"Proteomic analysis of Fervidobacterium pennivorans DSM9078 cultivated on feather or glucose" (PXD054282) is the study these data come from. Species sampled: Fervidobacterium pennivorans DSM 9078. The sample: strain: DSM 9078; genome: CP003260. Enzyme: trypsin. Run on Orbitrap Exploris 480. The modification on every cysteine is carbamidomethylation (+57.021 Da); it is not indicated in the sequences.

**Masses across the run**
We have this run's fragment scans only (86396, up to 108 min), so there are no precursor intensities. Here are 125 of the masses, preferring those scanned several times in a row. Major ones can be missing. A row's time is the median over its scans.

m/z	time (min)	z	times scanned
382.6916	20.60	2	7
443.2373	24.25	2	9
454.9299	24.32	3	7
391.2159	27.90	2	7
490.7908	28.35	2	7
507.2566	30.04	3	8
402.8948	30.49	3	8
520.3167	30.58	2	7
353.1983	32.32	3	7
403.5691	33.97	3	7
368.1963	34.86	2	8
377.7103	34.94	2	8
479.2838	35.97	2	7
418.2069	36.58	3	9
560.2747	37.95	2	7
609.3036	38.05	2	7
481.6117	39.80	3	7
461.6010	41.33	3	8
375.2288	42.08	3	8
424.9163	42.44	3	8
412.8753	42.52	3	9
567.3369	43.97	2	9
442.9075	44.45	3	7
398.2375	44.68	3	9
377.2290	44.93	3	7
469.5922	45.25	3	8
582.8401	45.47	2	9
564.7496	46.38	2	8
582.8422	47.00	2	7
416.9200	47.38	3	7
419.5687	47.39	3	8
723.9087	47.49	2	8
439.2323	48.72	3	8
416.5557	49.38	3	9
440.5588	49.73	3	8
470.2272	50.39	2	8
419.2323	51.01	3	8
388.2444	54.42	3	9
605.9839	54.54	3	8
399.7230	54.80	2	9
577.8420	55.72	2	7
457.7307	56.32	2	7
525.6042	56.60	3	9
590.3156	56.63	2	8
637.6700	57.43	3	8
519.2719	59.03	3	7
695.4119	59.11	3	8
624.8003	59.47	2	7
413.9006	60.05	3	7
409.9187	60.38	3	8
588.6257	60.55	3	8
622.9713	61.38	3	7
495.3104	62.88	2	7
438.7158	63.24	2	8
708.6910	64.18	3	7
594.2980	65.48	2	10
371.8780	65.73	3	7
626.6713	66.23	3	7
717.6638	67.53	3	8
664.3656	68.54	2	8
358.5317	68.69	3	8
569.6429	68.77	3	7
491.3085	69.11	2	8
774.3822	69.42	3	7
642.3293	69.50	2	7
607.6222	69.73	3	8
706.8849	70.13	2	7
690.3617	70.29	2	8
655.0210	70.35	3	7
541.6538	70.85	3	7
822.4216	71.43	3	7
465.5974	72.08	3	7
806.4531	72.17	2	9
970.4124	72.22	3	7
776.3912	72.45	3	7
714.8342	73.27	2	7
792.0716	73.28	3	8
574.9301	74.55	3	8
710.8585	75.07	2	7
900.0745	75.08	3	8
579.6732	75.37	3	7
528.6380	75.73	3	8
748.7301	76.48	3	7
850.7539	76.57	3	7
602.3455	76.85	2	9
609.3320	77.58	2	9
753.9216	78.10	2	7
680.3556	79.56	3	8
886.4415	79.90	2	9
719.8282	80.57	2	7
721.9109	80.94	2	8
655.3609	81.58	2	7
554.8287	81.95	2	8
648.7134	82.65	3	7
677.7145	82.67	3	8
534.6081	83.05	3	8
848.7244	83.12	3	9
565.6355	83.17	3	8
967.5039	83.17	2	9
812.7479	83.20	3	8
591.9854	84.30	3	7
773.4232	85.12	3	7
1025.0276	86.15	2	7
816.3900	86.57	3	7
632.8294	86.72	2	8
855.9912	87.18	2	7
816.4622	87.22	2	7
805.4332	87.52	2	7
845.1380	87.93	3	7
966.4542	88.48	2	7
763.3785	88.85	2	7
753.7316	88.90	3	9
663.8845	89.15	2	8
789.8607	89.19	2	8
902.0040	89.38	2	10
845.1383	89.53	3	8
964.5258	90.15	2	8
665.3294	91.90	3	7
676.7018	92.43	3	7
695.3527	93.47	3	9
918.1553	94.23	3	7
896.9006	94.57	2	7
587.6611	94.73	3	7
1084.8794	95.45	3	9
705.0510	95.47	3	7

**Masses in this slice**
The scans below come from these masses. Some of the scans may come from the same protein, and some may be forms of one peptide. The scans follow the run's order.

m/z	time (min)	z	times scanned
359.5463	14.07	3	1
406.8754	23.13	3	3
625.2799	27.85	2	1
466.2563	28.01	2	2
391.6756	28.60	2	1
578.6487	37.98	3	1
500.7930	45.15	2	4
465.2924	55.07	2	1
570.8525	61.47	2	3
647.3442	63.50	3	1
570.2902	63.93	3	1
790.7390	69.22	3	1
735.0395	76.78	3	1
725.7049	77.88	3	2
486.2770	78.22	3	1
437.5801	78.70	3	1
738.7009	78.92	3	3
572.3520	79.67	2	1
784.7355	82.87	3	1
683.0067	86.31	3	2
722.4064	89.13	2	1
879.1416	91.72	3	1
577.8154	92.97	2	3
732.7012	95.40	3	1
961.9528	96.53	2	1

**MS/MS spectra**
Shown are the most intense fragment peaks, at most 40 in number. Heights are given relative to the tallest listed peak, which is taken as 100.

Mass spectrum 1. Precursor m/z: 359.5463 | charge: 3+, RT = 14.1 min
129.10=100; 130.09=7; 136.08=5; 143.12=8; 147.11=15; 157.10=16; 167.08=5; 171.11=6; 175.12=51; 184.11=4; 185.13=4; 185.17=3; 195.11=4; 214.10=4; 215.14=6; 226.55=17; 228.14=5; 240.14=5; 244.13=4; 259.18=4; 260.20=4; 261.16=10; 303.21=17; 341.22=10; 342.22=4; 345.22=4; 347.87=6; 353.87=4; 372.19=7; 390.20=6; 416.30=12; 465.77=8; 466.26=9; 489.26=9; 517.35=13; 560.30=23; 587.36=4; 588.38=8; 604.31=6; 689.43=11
Putative peptide: KQMTATIKR
How sure: firm, 99%
Source protein: Zn-dependent hydrolase, glyoxylase (Ferpe_0601, H9UB38)
Peaks accounted for:
- y1, 175.12
- y2, 303.21
- y3, 416.30
- y4, 517.35
- y4++, 259.18
- y5, 588.38
- y6, 689.43
- y6++, 345.22
- y8-H2O++, 465.77
- y8-NH3++, 466.26
- b2-NH3, 240.14
- precursor-NH3+++, 353.87

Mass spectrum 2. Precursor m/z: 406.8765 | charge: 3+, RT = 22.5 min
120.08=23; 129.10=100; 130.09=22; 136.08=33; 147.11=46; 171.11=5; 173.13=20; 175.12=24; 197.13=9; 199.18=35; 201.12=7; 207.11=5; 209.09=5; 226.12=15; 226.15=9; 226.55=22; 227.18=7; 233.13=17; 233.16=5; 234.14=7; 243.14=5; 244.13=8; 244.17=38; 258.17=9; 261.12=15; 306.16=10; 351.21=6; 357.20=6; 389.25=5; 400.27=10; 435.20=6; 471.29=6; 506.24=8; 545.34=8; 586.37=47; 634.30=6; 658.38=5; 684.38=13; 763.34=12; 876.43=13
Putative peptide: VDKLEQAEMR
How sure: good, 90%
Source protein: Zn-dependent hydrolase, glyoxylase (Ferpe_0601, H9UB38)
Peaks accounted for:
- y1, 175.12
- y2, 306.16
- y3, 435.20
- y4, 506.24
- y5, 634.30
- y6, 763.34
- y7, 876.43
- b6++, 357.20

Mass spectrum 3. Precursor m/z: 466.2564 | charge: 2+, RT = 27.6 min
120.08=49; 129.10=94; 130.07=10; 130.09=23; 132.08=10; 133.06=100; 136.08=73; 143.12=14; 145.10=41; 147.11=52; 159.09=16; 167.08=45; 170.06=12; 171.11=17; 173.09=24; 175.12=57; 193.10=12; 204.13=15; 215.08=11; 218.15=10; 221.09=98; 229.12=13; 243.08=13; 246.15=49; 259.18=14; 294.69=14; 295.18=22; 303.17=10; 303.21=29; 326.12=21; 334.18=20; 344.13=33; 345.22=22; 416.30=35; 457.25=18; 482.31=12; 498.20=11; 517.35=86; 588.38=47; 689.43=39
Relative to scan 1, the neutral mass is about 145.12 Da lighter. Shared peaks include that scan's y1, y2, y3, y4, y4++, y5, y6 and y6++.
Putative peptide: [Gln->pyro-Glu]-QMTATIKR
How sure: firm, 99%
Source protein: Zn-dependent hydrolase, glyoxylase (Ferpe_0601, H9UB38)
Peaks accounted for:
- y1, 175.12
- y2, 303.21
- y3, 416.30
- y4, 517.35
- y4++, 259.18
- y5, 588.38
- y5++, 294.69
- y6, 689.43
- y6++, 345.22
- b2, 243.08
- b3, 344.13
- b3-H2O, 326.12
- b5-H2O, 498.20
- a2, 215.08
- precursor-H2O++, 457.25

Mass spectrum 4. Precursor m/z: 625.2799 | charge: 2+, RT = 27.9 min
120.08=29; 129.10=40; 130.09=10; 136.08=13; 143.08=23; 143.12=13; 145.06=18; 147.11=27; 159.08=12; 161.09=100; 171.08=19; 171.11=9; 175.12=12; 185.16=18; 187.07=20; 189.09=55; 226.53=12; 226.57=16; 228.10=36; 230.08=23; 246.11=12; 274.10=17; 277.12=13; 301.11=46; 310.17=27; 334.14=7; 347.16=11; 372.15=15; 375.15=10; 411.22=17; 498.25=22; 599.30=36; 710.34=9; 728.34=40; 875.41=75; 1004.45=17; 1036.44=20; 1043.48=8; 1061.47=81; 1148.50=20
Putative peptide: TSGEFETSTYK
How sure: firm, 99%
Source protein: Zn-dependent hydrolase, glyoxylase (Ferpe_0601, H9UB38)
Peaks accounted for:
- y1, 147.11
- y2, 310.17
- y3, 411.22
- y4, 498.25
- y5, 599.30
- y6, 728.34
- y7, 875.41
- y8, 1004.45
- y9, 1061.47
- y10, 1148.50
- b2, 189.09
- b3, 246.11
- b4, 375.15
- y1-H2O, 129.10
- y1-NH3, 130.09
- y6-H2O, 710.34
- b2-H2O, 171.08
- b3-H2O, 228.10
- a2, 161.09
- a4, 347.16
- int. SG, 145.06
- int. GE-CO, 159.08
- int. GE, 187.07
- int. SGE, 274.10
- int. EF, 277.12
- int. GEF, 334.14
- imm(F), 120.08
- imm(Y), 136.08

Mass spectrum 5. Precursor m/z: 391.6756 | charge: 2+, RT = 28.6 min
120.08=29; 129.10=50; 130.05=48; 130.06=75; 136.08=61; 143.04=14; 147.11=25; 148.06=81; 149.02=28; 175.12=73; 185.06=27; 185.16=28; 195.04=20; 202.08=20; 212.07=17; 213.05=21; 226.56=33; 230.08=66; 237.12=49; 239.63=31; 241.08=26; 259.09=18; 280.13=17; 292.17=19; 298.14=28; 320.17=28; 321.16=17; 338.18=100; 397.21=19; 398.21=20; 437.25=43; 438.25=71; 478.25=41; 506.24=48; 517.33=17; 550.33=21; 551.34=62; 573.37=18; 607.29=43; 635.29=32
Putative peptide: unknown

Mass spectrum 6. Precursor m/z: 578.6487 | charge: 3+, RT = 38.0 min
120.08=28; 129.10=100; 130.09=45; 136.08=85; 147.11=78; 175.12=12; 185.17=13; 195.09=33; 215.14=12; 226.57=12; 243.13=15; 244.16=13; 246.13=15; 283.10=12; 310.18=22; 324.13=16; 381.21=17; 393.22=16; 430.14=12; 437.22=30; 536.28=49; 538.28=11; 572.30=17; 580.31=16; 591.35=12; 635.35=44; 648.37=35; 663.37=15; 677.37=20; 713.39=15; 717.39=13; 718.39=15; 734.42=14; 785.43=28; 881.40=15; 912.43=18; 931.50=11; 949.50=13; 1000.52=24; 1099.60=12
Putative peptide: HGEIVVVSQHGPIAYK
How sure: firm, 99%
Source protein: DNA polymerase III subunit beta (Ferpe_1055, H9UCB9)
Peaks accounted for:
- y1, 147.11
- y2, 310.18
- y3, 381.21
- y5, 591.35
- y6, 648.37
- y7, 785.43
- y7++, 393.22
- y9, 1000.52
- y10, 1099.60
- b2, 195.09
- b3, 324.13
- b4, 437.22
- b5, 536.28
- b6, 635.35
- b7, 734.42
- b9, 949.50
- b11++, 572.30
- b13++, 677.37
- y1-H2O, 129.10
- y1-NH3, 130.09
- b9-H2O, 931.50
- int. EI-CO, 215.14
- int. EI, 243.13
- imm(Y), 136.08

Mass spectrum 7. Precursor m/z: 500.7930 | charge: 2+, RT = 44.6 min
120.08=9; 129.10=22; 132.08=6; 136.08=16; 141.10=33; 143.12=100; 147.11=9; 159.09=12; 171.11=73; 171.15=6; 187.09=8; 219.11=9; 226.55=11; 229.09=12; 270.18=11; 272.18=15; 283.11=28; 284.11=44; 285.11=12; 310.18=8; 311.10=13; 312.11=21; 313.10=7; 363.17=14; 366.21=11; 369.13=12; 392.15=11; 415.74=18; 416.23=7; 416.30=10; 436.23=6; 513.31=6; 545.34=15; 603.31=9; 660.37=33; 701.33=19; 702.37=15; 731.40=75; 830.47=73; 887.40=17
Putative peptide: none found

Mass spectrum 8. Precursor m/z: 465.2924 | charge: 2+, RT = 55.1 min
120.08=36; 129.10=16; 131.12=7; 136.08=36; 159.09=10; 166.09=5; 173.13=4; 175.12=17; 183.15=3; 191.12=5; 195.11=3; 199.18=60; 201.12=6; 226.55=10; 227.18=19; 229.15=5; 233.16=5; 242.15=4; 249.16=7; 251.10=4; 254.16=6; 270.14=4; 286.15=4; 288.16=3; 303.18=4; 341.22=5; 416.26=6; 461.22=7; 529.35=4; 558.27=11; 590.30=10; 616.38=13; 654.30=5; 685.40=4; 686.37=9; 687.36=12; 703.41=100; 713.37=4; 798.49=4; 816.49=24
Putative peptide: ILSSLLQR
How sure: firm, 99%
Source protein: DNA polymerase III subunit beta (Ferpe_1055, H9UCB9)
Peaks accounted for:
- y1, 175.12
- y2, 303.18
- y3, 416.26
- y4, 529.35
- y5, 616.38
- y6, 703.41
- y7, 816.49
- b2, 227.18
- y2-NH3, 286.15
- y6-H2O, 685.40
- a2, 199.18
- int. LS-CO, 173.13
- int. LS, 201.12
- int. LQ, 242.15
- int. LSS-H2O, 270.14
- int. LSS, 288.16

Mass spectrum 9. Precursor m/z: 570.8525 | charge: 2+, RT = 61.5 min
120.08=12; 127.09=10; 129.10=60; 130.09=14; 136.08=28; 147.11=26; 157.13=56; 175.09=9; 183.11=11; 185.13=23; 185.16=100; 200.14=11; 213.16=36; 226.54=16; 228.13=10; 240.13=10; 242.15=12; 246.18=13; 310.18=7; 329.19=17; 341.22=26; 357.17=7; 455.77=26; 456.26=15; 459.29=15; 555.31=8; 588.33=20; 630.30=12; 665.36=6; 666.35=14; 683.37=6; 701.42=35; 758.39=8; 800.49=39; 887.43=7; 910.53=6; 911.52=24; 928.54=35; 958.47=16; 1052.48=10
Putative peptide: VIQVIENVVK
How sure: firm, 99%
Source protein: Tetratricopeptide repeat protein (Ferpe_1288, H9UCX5)
Peaks accounted for:
- y1, 147.11
- y2, 246.18
- y4, 459.29
- y5, 588.33
- y6, 701.42
- y7, 800.49
- y8, 928.54
- b2, 213.16
- b3, 341.22
- y1-H2O, 129.10
- y1-NH3, 130.09
- y8-H2O, 910.53
- y8-NH3, 911.52
- y8-H2O++, 455.77
- y8-NH3++, 456.26
- a2, 185.16
- int. QV-CO, 200.14
- int. QV, 228.13
- int. IQ, 242.15

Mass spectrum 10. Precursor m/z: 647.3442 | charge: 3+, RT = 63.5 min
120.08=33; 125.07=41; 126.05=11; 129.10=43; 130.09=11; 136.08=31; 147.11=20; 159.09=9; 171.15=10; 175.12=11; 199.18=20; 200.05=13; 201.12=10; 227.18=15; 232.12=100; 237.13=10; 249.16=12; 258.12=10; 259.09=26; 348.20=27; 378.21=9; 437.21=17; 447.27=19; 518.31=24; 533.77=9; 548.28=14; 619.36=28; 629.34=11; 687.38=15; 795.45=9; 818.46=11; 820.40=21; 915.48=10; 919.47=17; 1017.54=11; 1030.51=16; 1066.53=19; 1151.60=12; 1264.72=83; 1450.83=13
Putative peptide: unassigned

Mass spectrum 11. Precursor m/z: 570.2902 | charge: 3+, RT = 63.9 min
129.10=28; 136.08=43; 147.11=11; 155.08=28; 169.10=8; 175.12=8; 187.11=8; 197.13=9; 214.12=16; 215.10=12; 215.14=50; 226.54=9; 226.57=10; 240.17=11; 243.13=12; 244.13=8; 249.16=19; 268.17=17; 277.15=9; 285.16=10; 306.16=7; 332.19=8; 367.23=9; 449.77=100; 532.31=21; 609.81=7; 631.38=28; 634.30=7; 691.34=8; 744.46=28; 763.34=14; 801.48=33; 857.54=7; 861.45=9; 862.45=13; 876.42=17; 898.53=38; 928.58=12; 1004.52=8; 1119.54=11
Against scan 2, the neutral mass is about 490.24 Da heavier. Shared peaks include that scan's y1, y2, y5, y6 and y7.
Putative peptide: VDLYVDKLEQAEMR
How sure: firm, 99%
Source protein: Zn-dependent hydrolase, glyoxylase (Ferpe_0601, H9UB38)
Peaks accounted for:
- y1, 175.12
- y2, 306.16
- y5, 634.30
- y6, 763.34
- y7, 876.42
- y8, 1004.52
- y9, 1119.54
- y10++, 609.81
- y11++, 691.34
- b2, 215.10
- a2, 187.11
- imm(Y), 136.08
Apparently also in the isolation window: ELPGIVSIANK/2 at m/z 570.83, with y1 147.11, b2 243.13, y3 332.19, y5 532.31, y6 631.38, y7 744.46, y8 801.48, y9 898.53

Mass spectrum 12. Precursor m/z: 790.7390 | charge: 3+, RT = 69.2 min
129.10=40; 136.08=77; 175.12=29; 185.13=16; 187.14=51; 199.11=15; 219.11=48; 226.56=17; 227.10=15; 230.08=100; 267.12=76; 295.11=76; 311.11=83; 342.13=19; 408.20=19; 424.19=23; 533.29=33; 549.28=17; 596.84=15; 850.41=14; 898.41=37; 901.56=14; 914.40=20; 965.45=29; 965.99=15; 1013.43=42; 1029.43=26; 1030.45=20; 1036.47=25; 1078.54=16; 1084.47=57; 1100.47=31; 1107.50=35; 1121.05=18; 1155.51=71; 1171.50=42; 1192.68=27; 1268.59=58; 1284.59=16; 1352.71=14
Putative peptide: TLPEDWYICPGHGDIVTIKR
How sure: good, 90%
Source protein: Zn-dependent hydrolase, glyoxylase (Ferpe_0601, H9UB38)
Peaks accounted for:
- y1, 175.12
- y8, 901.56
- y11, 1192.68
- y11++, 596.84
- y12, 1352.71
- y18++, 1078.54
- a2, 187.14
- imm(Y), 136.08
Apparently also in the isolation window: YM[Oxidation]IAADSYDGGLMR/2 at m/z 789.85, with b2 311.11, b3 424.19, y5 533.29, y8 898.41, y9 1013.43, y10 1084.47, y11 1155.51, y12 1268.59

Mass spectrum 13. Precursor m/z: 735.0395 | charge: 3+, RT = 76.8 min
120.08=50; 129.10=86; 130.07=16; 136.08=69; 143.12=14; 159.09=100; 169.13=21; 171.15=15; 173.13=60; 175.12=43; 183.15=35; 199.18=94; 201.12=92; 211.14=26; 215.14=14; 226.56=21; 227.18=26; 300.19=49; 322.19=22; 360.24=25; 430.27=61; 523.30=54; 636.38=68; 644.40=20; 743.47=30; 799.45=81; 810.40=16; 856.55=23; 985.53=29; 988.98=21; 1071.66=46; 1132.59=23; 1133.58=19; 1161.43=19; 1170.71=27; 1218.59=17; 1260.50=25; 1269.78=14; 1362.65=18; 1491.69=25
Putative peptide: IIEDLKEDDFWYLYGKR
How sure: firm, 99%
Source protein: Tetratricopeptide repeat protein (Ferpe_1288, H9UCX5)
Peaks accounted for:
- y1, 175.12
- y3, 360.24
- y4, 523.30
- y5, 636.38
- y6, 799.45
- y7, 985.53
- y8, 1132.59
- y10, 1362.65
- y11, 1491.69
- y12++, 810.40
- y15++, 988.98
- b2, 227.18
- b10, 1218.59
- a2, 199.18
- imm(F), 120.08
- imm(Y), 136.08
- imm(W), 159.09
Apparently also in the isolation window: TVVVSQIVTLPSVK/2 at m/z 735.45, with b2 201.12, b3 300.19, y4 430.27, y6 644.40, y7 743.47, y8 856.55, y11 1170.71, y12 1269.78

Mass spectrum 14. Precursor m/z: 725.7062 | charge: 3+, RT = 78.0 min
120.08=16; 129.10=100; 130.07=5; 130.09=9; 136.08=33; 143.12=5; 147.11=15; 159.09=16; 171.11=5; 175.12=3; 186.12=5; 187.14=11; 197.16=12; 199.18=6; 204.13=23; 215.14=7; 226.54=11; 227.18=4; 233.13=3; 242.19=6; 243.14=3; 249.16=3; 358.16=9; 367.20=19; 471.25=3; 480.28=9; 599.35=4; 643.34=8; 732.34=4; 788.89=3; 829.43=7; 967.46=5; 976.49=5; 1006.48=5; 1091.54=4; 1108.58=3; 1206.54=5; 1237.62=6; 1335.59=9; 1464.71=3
Putative peptide: KIIEDLKEDDFWYLYGK
How sure: firm, 99%
Source protein: Tetratricopeptide repeat protein (Ferpe_1288, H9UCX5)
Peaks accounted for:
- y1, 147.11
- y2, 204.13
- y3, 367.20
- y4, 480.28
- y5, 643.34
- y6, 829.43
- y7, 976.49
- y9, 1206.54
- y10, 1335.59
- y11++, 732.34
- y12++, 788.89
- y15++, 967.46
- b2, 242.19
- b5, 599.35
- y1-H2O, 129.10
- y1-NH3, 130.09
- y2-H2O, 186.12
- b16-NH3++, 1006.48
- int. II-CO, 199.18
- int. IE-CO, 215.14
- int. II, 227.18
- int. IE, 243.14
- int. IED, 358.16
- imm(F), 120.08
- imm(Y), 136.08
- imm(W), 159.09

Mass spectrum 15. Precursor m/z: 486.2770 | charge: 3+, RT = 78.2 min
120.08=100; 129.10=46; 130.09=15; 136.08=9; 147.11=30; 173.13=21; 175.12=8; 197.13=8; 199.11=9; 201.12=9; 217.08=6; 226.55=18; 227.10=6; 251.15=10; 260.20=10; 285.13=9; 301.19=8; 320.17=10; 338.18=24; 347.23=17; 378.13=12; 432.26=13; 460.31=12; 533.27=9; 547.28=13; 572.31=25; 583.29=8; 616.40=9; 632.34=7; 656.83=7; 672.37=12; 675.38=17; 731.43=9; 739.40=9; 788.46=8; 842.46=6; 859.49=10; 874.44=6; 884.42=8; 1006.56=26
Putative peptide: ISLHFQDGVLSLK
How sure: firm, 99%
Source protein: DNA polymerase III subunit beta (Ferpe_1055, H9UCB9)
Peaks accounted for:
- y1, 147.11
- y2, 260.20
- y3, 347.23
- y4, 460.31
- y6, 616.40
- y7, 731.43
- y8, 859.49
- y9, 1006.56
- y10++, 572.31
- y12++, 672.37
- b2, 201.12
- y1-H2O, 129.10
- y1-NH3, 130.09
- y8-NH3, 842.46
- b10-NH3++, 547.28
- a2, 173.13
- int. LH, 251.15
- int. HF, 285.13
- int. SLH-H2O, 320.17
- int. SLH, 338.18
- imm(F), 120.08

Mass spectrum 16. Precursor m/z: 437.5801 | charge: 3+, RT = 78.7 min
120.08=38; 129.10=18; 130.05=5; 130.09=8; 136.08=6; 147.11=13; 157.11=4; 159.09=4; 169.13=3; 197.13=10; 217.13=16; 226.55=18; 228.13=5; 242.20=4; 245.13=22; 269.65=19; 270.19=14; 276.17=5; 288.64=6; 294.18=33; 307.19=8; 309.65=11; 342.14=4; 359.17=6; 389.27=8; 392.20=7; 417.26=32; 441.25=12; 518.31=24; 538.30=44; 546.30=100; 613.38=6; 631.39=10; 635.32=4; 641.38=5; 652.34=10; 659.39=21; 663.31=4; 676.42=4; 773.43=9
Putative peptide: RLFEINPFFK
How sure: firm, 99%
Source protein: Zn-dependent hydrolase, glyoxylase (Ferpe_0601, H9UB38)
Peaks accounted for:
- y1, 147.11
- y2, 294.18
- y3, 441.25
- y4, 538.30
- y4++, 269.65
- y5, 652.34
- b2, 270.19
- b3, 417.26
- b4, 546.30
- b5, 659.39
- b6, 773.43
- y1-H2O, 129.10
- y1-NH3, 130.09
- y2-H2O, 276.17
- y5-NH3, 635.32
- b5-H2O, 641.38
- a2, 242.20
- a3, 389.27
- a4, 518.31
- a5, 631.39
- int. PF-CO, 217.13
- int. IN, 228.13
- int. PF, 245.13
- int. NPF, 359.17
- int. PFF, 392.20
- imm(F), 120.08

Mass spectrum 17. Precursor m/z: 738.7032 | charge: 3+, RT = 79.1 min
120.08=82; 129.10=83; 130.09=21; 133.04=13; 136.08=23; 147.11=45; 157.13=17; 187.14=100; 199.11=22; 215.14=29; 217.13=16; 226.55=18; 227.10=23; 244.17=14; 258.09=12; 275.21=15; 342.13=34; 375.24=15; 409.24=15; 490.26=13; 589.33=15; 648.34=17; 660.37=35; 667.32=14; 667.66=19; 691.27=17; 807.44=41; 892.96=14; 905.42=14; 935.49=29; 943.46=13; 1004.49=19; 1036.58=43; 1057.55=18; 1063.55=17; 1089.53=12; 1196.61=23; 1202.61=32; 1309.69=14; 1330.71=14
Putative peptide: TLPEDWYICPGHGDIVTIK
How sure: good, 90%
Source protein: Zn-dependent hydrolase, glyoxylase (Ferpe_0601, H9UB38)
Peaks accounted for:
- y1, 147.11
- y10, 1036.58
- y11, 1196.61
- y12, 1309.69
- y17+++, 667.32
- b2, 215.14
- y1-H2O, 129.10
- y1-NH3, 130.09
- a2, 187.14
- int. PED, 342.13
- int. PEDWY, 691.27
- imm(C(cam)), 133.04
- imm(Y), 136.08
- y17+++ M+1, 667.66

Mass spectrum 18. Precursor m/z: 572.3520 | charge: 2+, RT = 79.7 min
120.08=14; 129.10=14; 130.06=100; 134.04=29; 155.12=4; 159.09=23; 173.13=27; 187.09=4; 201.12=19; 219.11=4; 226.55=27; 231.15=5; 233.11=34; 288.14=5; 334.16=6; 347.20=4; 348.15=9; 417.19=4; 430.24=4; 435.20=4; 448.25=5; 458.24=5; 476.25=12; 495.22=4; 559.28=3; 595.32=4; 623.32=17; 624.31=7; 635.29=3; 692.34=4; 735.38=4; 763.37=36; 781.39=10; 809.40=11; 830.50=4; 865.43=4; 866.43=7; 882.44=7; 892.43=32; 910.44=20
Putative peptide: LSLSQIEILK
How sure: tentative, 45%
Source protein: Zn-dependent hydrolase, glyoxylase (Ferpe_0601, H9UB38), if the peptide is right
Peaks accounted for:
- y7, 830.50
- b2, 201.12
- y1-H2O, 129.10
- a2, 173.13

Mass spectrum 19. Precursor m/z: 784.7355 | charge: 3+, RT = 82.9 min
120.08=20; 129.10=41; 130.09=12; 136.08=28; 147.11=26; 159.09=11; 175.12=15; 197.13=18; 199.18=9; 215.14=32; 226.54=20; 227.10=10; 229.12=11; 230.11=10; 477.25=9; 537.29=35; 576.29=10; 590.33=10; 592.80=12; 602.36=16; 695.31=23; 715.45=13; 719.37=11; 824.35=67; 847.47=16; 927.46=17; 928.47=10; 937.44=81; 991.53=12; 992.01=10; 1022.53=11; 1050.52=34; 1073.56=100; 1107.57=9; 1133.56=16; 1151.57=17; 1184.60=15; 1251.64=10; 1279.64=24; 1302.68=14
Putative peptide: REFFDELLTQPEKELCGIK
How sure: firm, 99%
Source protein: Tetratricopeptide repeat protein (Ferpe_1288, H9UCX5)
Peaks accounted for:
- y1, 147.11
- y4, 477.25
- y5, 590.33
- y6, 719.37
- y7, 847.47
- y9, 1073.56
- y9++, 537.29
- y11, 1302.68
- b5, 695.31
- b6, 824.35
- b7, 937.44
- b8, 1050.52
- b9, 1151.57
- b9++, 576.29
- b10, 1279.64
- y1-H2O, 129.10
- y1-NH3, 130.09
- y10-NH3, 1184.60
- y10-NH3++, 592.80
- b9-H2O, 1133.56
- a8, 1022.53
- a10, 1251.64
- int. LT-H2O, 197.13
- int. LT, 215.14
- int. PE, 227.10
- int. TQ, 230.11
- imm(F), 120.08

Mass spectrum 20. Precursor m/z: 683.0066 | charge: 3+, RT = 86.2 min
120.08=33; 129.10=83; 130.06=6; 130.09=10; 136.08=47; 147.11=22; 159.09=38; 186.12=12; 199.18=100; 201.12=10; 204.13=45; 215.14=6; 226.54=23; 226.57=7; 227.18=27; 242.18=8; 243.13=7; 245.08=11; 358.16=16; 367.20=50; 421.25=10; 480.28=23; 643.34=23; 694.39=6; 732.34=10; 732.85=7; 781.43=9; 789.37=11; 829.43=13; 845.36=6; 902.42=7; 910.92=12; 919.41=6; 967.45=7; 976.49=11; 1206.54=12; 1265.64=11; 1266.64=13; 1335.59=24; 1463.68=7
Compared with scan 14, this peptide measures about 128.10 Da lighter. Recurring here: that scan's y4, y5, y6, y7, y9, y10, y11++ and y15++.
Putative peptide: IIEDLKEDDFWYLYGK
How sure: firm, 99%
Source protein: Tetratricopeptide repeat protein (Ferpe_1288, H9UCX5)
Peaks accounted for:
- y1, 147.11
- y2, 204.13
- y3, 367.20
- y4, 480.28
- y5, 643.34
- y6, 829.43
- y7, 976.49
- y9, 1206.54
- y10, 1335.59
- y11, 1463.68
- y11++, 732.34
- y14++, 910.92
- y15++, 967.45
- b2, 227.18
- y1-H2O, 129.10
- y1-NH3, 130.09
- y2-H2O, 186.12
- y14-NH3++, 902.42
- a2, 199.18
- int. IE-CO, 215.14
- int. LK, 242.18
- int. IE, 243.13
- int. ED, 245.08
- int. IED, 358.16
- imm(F), 120.08
- imm(Y), 136.08
- imm(W), 159.09

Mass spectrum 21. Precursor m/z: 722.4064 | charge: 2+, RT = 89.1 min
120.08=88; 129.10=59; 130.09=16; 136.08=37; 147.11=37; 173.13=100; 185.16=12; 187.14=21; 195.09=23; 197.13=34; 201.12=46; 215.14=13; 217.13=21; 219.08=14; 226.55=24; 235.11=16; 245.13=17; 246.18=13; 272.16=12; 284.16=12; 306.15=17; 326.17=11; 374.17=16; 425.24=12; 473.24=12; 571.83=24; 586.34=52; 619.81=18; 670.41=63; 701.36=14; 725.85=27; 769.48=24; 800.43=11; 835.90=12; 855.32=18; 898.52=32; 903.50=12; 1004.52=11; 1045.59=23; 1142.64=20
Putative peptide: ITSPFEVPLDVVK
How sure: firm, 99%
Source protein: DNA polymerase III subunit beta (Ferpe_1055, H9UCB9)
Peaks accounted for:
- y1, 147.11
- y2, 246.18
- y6, 670.41
- y7, 769.48
- y8, 898.52
- y9, 1045.59
- y10, 1142.64
- y10++, 571.83
- b2, 215.14
- y1-H2O, 129.10
- y1-NH3, 130.09
- b2-H2O, 197.13
- b3-H2O, 284.16
- a2, 187.14
- int. PF-CO, 217.13
- int. PF, 245.13
- int. EVP, 326.17
- int. PFE, 374.17
- int. VPLD, 425.24
- int. PFEV, 473.24
- imm(F), 120.08
Apparently also in the isolation window: SIAYAIKVDEAGFVDPWGVK/3 at m/z 722.38, with b2 201.12, b3 272.16, y5 586.34, y6 701.36, y7 800.43, y9 1004.52

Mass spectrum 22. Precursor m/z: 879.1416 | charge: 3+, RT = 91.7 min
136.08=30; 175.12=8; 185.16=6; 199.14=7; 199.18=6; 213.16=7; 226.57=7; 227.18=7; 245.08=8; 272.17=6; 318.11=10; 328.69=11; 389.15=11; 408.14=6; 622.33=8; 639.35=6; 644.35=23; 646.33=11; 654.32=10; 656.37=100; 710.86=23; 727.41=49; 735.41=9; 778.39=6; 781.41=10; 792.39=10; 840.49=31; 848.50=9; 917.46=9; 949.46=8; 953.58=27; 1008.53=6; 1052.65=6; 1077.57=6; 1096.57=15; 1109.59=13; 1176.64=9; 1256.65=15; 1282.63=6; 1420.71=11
Putative peptide: IGSQHVLIDNVDEYVLLAPPSLSR
How sure: firm, 99%
Source protein: DNA polymerase III subunit beta (Ferpe_1055, H9UCB9)
Peaks accounted for:
- y1, 175.12
- y6, 656.37
- y6++, 328.69
- y7, 727.41
- y8, 840.49
- y9, 953.58
- y10, 1052.65
- b6, 622.33
- b7, 735.41
- b8, 848.50
- b10, 1077.57
- b11, 1176.64
- b12++, 646.33
- b13, 1420.71
- b13++, 710.86
- b14++, 792.39
- y6-NH3, 639.35
- int. VL-CO, 185.16
- int. LI-CO, 199.18
- int. VL, 213.16
- int. LI, 227.18
- int. DE, 245.08
- int. DEY, 408.14
- imm(Y), 136.08

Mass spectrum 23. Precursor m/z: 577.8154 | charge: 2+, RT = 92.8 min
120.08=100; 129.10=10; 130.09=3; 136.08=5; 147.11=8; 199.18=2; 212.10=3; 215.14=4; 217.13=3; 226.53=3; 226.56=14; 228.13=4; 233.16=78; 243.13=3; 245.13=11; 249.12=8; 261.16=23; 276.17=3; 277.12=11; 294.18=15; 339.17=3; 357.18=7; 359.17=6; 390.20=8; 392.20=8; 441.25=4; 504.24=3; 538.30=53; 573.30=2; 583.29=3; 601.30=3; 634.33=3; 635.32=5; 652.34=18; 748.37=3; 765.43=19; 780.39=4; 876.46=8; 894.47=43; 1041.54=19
Compared with scan 16, this peptide measures about 156.10 Da lighter. Recurring here: scan 16's y1, y2, y3, y4 and y5. Shifted by that mass: that scan's b3 to 261.16 (b2 here), b4 to 390.20 (b3 here).
Putative peptide: LFEINPFFK
How sure: firm, 99%
Source protein: Zn-dependent hydrolase, glyoxylase (Ferpe_0601, H9UB38)
Peaks accounted for:
- y1, 147.11
- y2, 294.18
- y3, 441.25
- y4, 538.30
- y5, 652.34
- y6, 765.43
- y7, 894.47
- y8, 1041.54
- b2, 261.16
- b3, 390.20
- y1-H2O, 129.10
- y1-NH3, 130.09
- y2-H2O, 276.17
- y5-NH3, 635.32
- y7-H2O, 876.46
- a2, 233.16
- int. NP, 212.10
- int. EI-CO, 215.14
- int. PF-CO, 217.13
- int. IN, 228.13
- int. EI, 243.13
- int. PF, 245.13
- int. FE-CO, 249.12
- int. FE, 277.12
- int. EIN-H2O, 339.17
- int. EIN, 357.18
- int. NPF, 359.17
- int. PFF, 392.20
- int. FEIN, 504.24
- imm(F), 120.08

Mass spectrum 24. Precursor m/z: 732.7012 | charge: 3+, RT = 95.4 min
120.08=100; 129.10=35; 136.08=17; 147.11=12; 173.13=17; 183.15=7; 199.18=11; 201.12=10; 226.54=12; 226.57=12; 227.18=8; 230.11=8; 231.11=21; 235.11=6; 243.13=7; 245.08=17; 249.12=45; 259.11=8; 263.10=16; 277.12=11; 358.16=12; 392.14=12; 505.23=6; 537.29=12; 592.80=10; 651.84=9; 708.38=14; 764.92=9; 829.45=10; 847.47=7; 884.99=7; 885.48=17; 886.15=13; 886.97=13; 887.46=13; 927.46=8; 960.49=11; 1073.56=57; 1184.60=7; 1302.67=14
Relative to scan 19, this peptide measures about 156.10 Da lighter. Recurring here: scan 19's y1, y7, y9, y9++ and y11.
Putative peptide: EFFDELLTQPEKELCGIK
How sure: firm, 99%
Source protein: Tetratricopeptide repeat protein (Ferpe_1288, H9UCX5)
Peaks accounted for:
- y1, 147.11
- y7, 847.47
- y9, 1073.56
- y9++, 537.29
- y11, 1302.67
- y11++, 651.84
- y12++, 708.38
- y13++, 764.92
- y14++, 829.45
- y16++, 960.49
- b2, 277.12
- y1-H2O, 129.10
- y10-NH3, 1184.60
- y10-NH3++, 592.80
- b2-H2O, 259.11
- a2, 249.12
- int. LL-CO, 199.18
- int. LL, 227.18
- int. TQ, 230.11
- int. FD-CO, 235.11
- int. EL, 243.13
- int. DE, 245.08
- int. FD, 263.10
- int. DEL, 358.16
- int. FDE, 392.14
- int. FDEL, 505.23
- imm(F), 120.08

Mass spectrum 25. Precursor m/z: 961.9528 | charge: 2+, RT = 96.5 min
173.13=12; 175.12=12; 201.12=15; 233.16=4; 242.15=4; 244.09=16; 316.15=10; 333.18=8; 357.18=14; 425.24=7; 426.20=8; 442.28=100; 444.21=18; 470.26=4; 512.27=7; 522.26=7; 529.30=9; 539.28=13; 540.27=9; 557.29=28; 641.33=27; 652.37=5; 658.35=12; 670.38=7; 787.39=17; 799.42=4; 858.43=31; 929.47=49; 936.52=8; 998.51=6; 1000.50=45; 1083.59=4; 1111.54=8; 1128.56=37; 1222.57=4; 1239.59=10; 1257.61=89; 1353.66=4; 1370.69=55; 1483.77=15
Putative peptide: SDGCLSGYFPVVPFYSK
How sure: tentative, 60%
Source protein: DNA polymerase III subunit beta (Ferpe_1055, H9UCB9), if the peptide is right
Peaks accounted for:
- y5, 641.33
- y8, 936.52
- y9, 1083.59

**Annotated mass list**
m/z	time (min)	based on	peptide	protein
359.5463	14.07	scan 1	KQMTATIKR	Zn-dependent hydrolase, glyoxylase (H9UB38)
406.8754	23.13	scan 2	VDKLEQAEMR	Zn-dependent hydrolase, glyoxylase (H9UB38)
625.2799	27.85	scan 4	TSGEFETSTYK	Zn-dependent hydrolase, glyoxylase (H9UB38)
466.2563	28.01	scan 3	[Gln->pyro-Glu]-QMTATIKR	Zn-dependent hydrolase, glyoxylase (H9UB38)
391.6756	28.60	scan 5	unlabelled	-
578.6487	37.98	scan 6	HGEIVVVSQHGPIAYK	DNA polymerase III subunit beta (H9UCB9)
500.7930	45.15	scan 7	unlabelled	-
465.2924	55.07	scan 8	ILSSLLQR	DNA polymerase III subunit beta (H9UCB9)
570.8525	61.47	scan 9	VIQVIENVVK	Tetratricopeptide repeat protein (H9UCX5)
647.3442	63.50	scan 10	unlabelled	-
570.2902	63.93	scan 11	VDLYVDKLEQAEMR	Zn-dependent hydrolase, glyoxylase (H9UB38)
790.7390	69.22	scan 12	TLPEDWYICPGHGDIVTIKR	Zn-dependent hydrolase, glyoxylase (H9UB38)
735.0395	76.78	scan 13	IIEDLKEDDFWYLYGKR	Tetratricopeptide repeat protein (H9UCX5)
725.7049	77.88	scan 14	KIIEDLKEDDFWYLYGK	Tetratricopeptide repeat protein (H9UCX5)
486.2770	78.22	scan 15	ISLHFQDGVLSLK	DNA polymerase III subunit beta (H9UCB9)
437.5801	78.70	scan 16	RLFEINPFFK	Zn-dependent hydrolase, glyoxylase (H9UB38)
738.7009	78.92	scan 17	TLPEDWYICPGHGDIVTIK	Zn-dependent hydrolase, glyoxylase (H9UB38)
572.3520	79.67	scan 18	LSLSQIEILK (only a guess)	Zn-dependent hydrolase, glyoxylase (H9UB38), if the peptide is right
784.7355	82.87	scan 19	REFFDELLTQPEKELCGIK	Tetratricopeptide repeat protein (H9UCX5)
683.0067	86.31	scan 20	IIEDLKEDDFWYLYGK	Tetratricopeptide repeat protein (H9UCX5)
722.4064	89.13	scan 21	ITSPFEVPLDVVK	DNA polymerase III subunit beta (H9UCB9)
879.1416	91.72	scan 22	IGSQHVLIDNVDEYVLLAPPSLSR	DNA polymerase III subunit beta (H9UCB9)
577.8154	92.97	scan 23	LFEINPFFK	Zn-dependent hydrolase, glyoxylase (H9UB38)
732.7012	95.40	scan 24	EFFDELLTQPEKELCGIK	Tetratricopeptide repeat protein (H9UCX5)
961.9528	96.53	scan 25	SDGCLSGYFPVVPFYSK (uncertain)	DNA polymerase III subunit beta (H9UCB9), if the peptide is right

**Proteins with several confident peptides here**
- Scans 1, 2, 3, 4, 11, 12, 16, 17 and 23: 9 peptides of Zn-dependent hydrolase, glyoxylase (Ferpe_0601, H9UB38). These scans cover residues 16-26, 148-170 and 177-205 of its 205 residues. Scan 18 may belong here too.
- Scans 6, 8, 15, 21 and 22: 5 peptides of DNA polymerase III subunit beta (Ferpe_1055, H9UCB9). These scans cover residues 79-91, 101-113, 281-288, 308-323 and 353-376 of its 386 residues. Scan 25 may belong here too.
- Scans 9, 13, 14, 19, 20 and 24: 6 peptides of Tetratricopeptide repeat protein (Ferpe_1288, H9UCX5). These scans cover residues 288-297 and 324-359 of its 359 residues.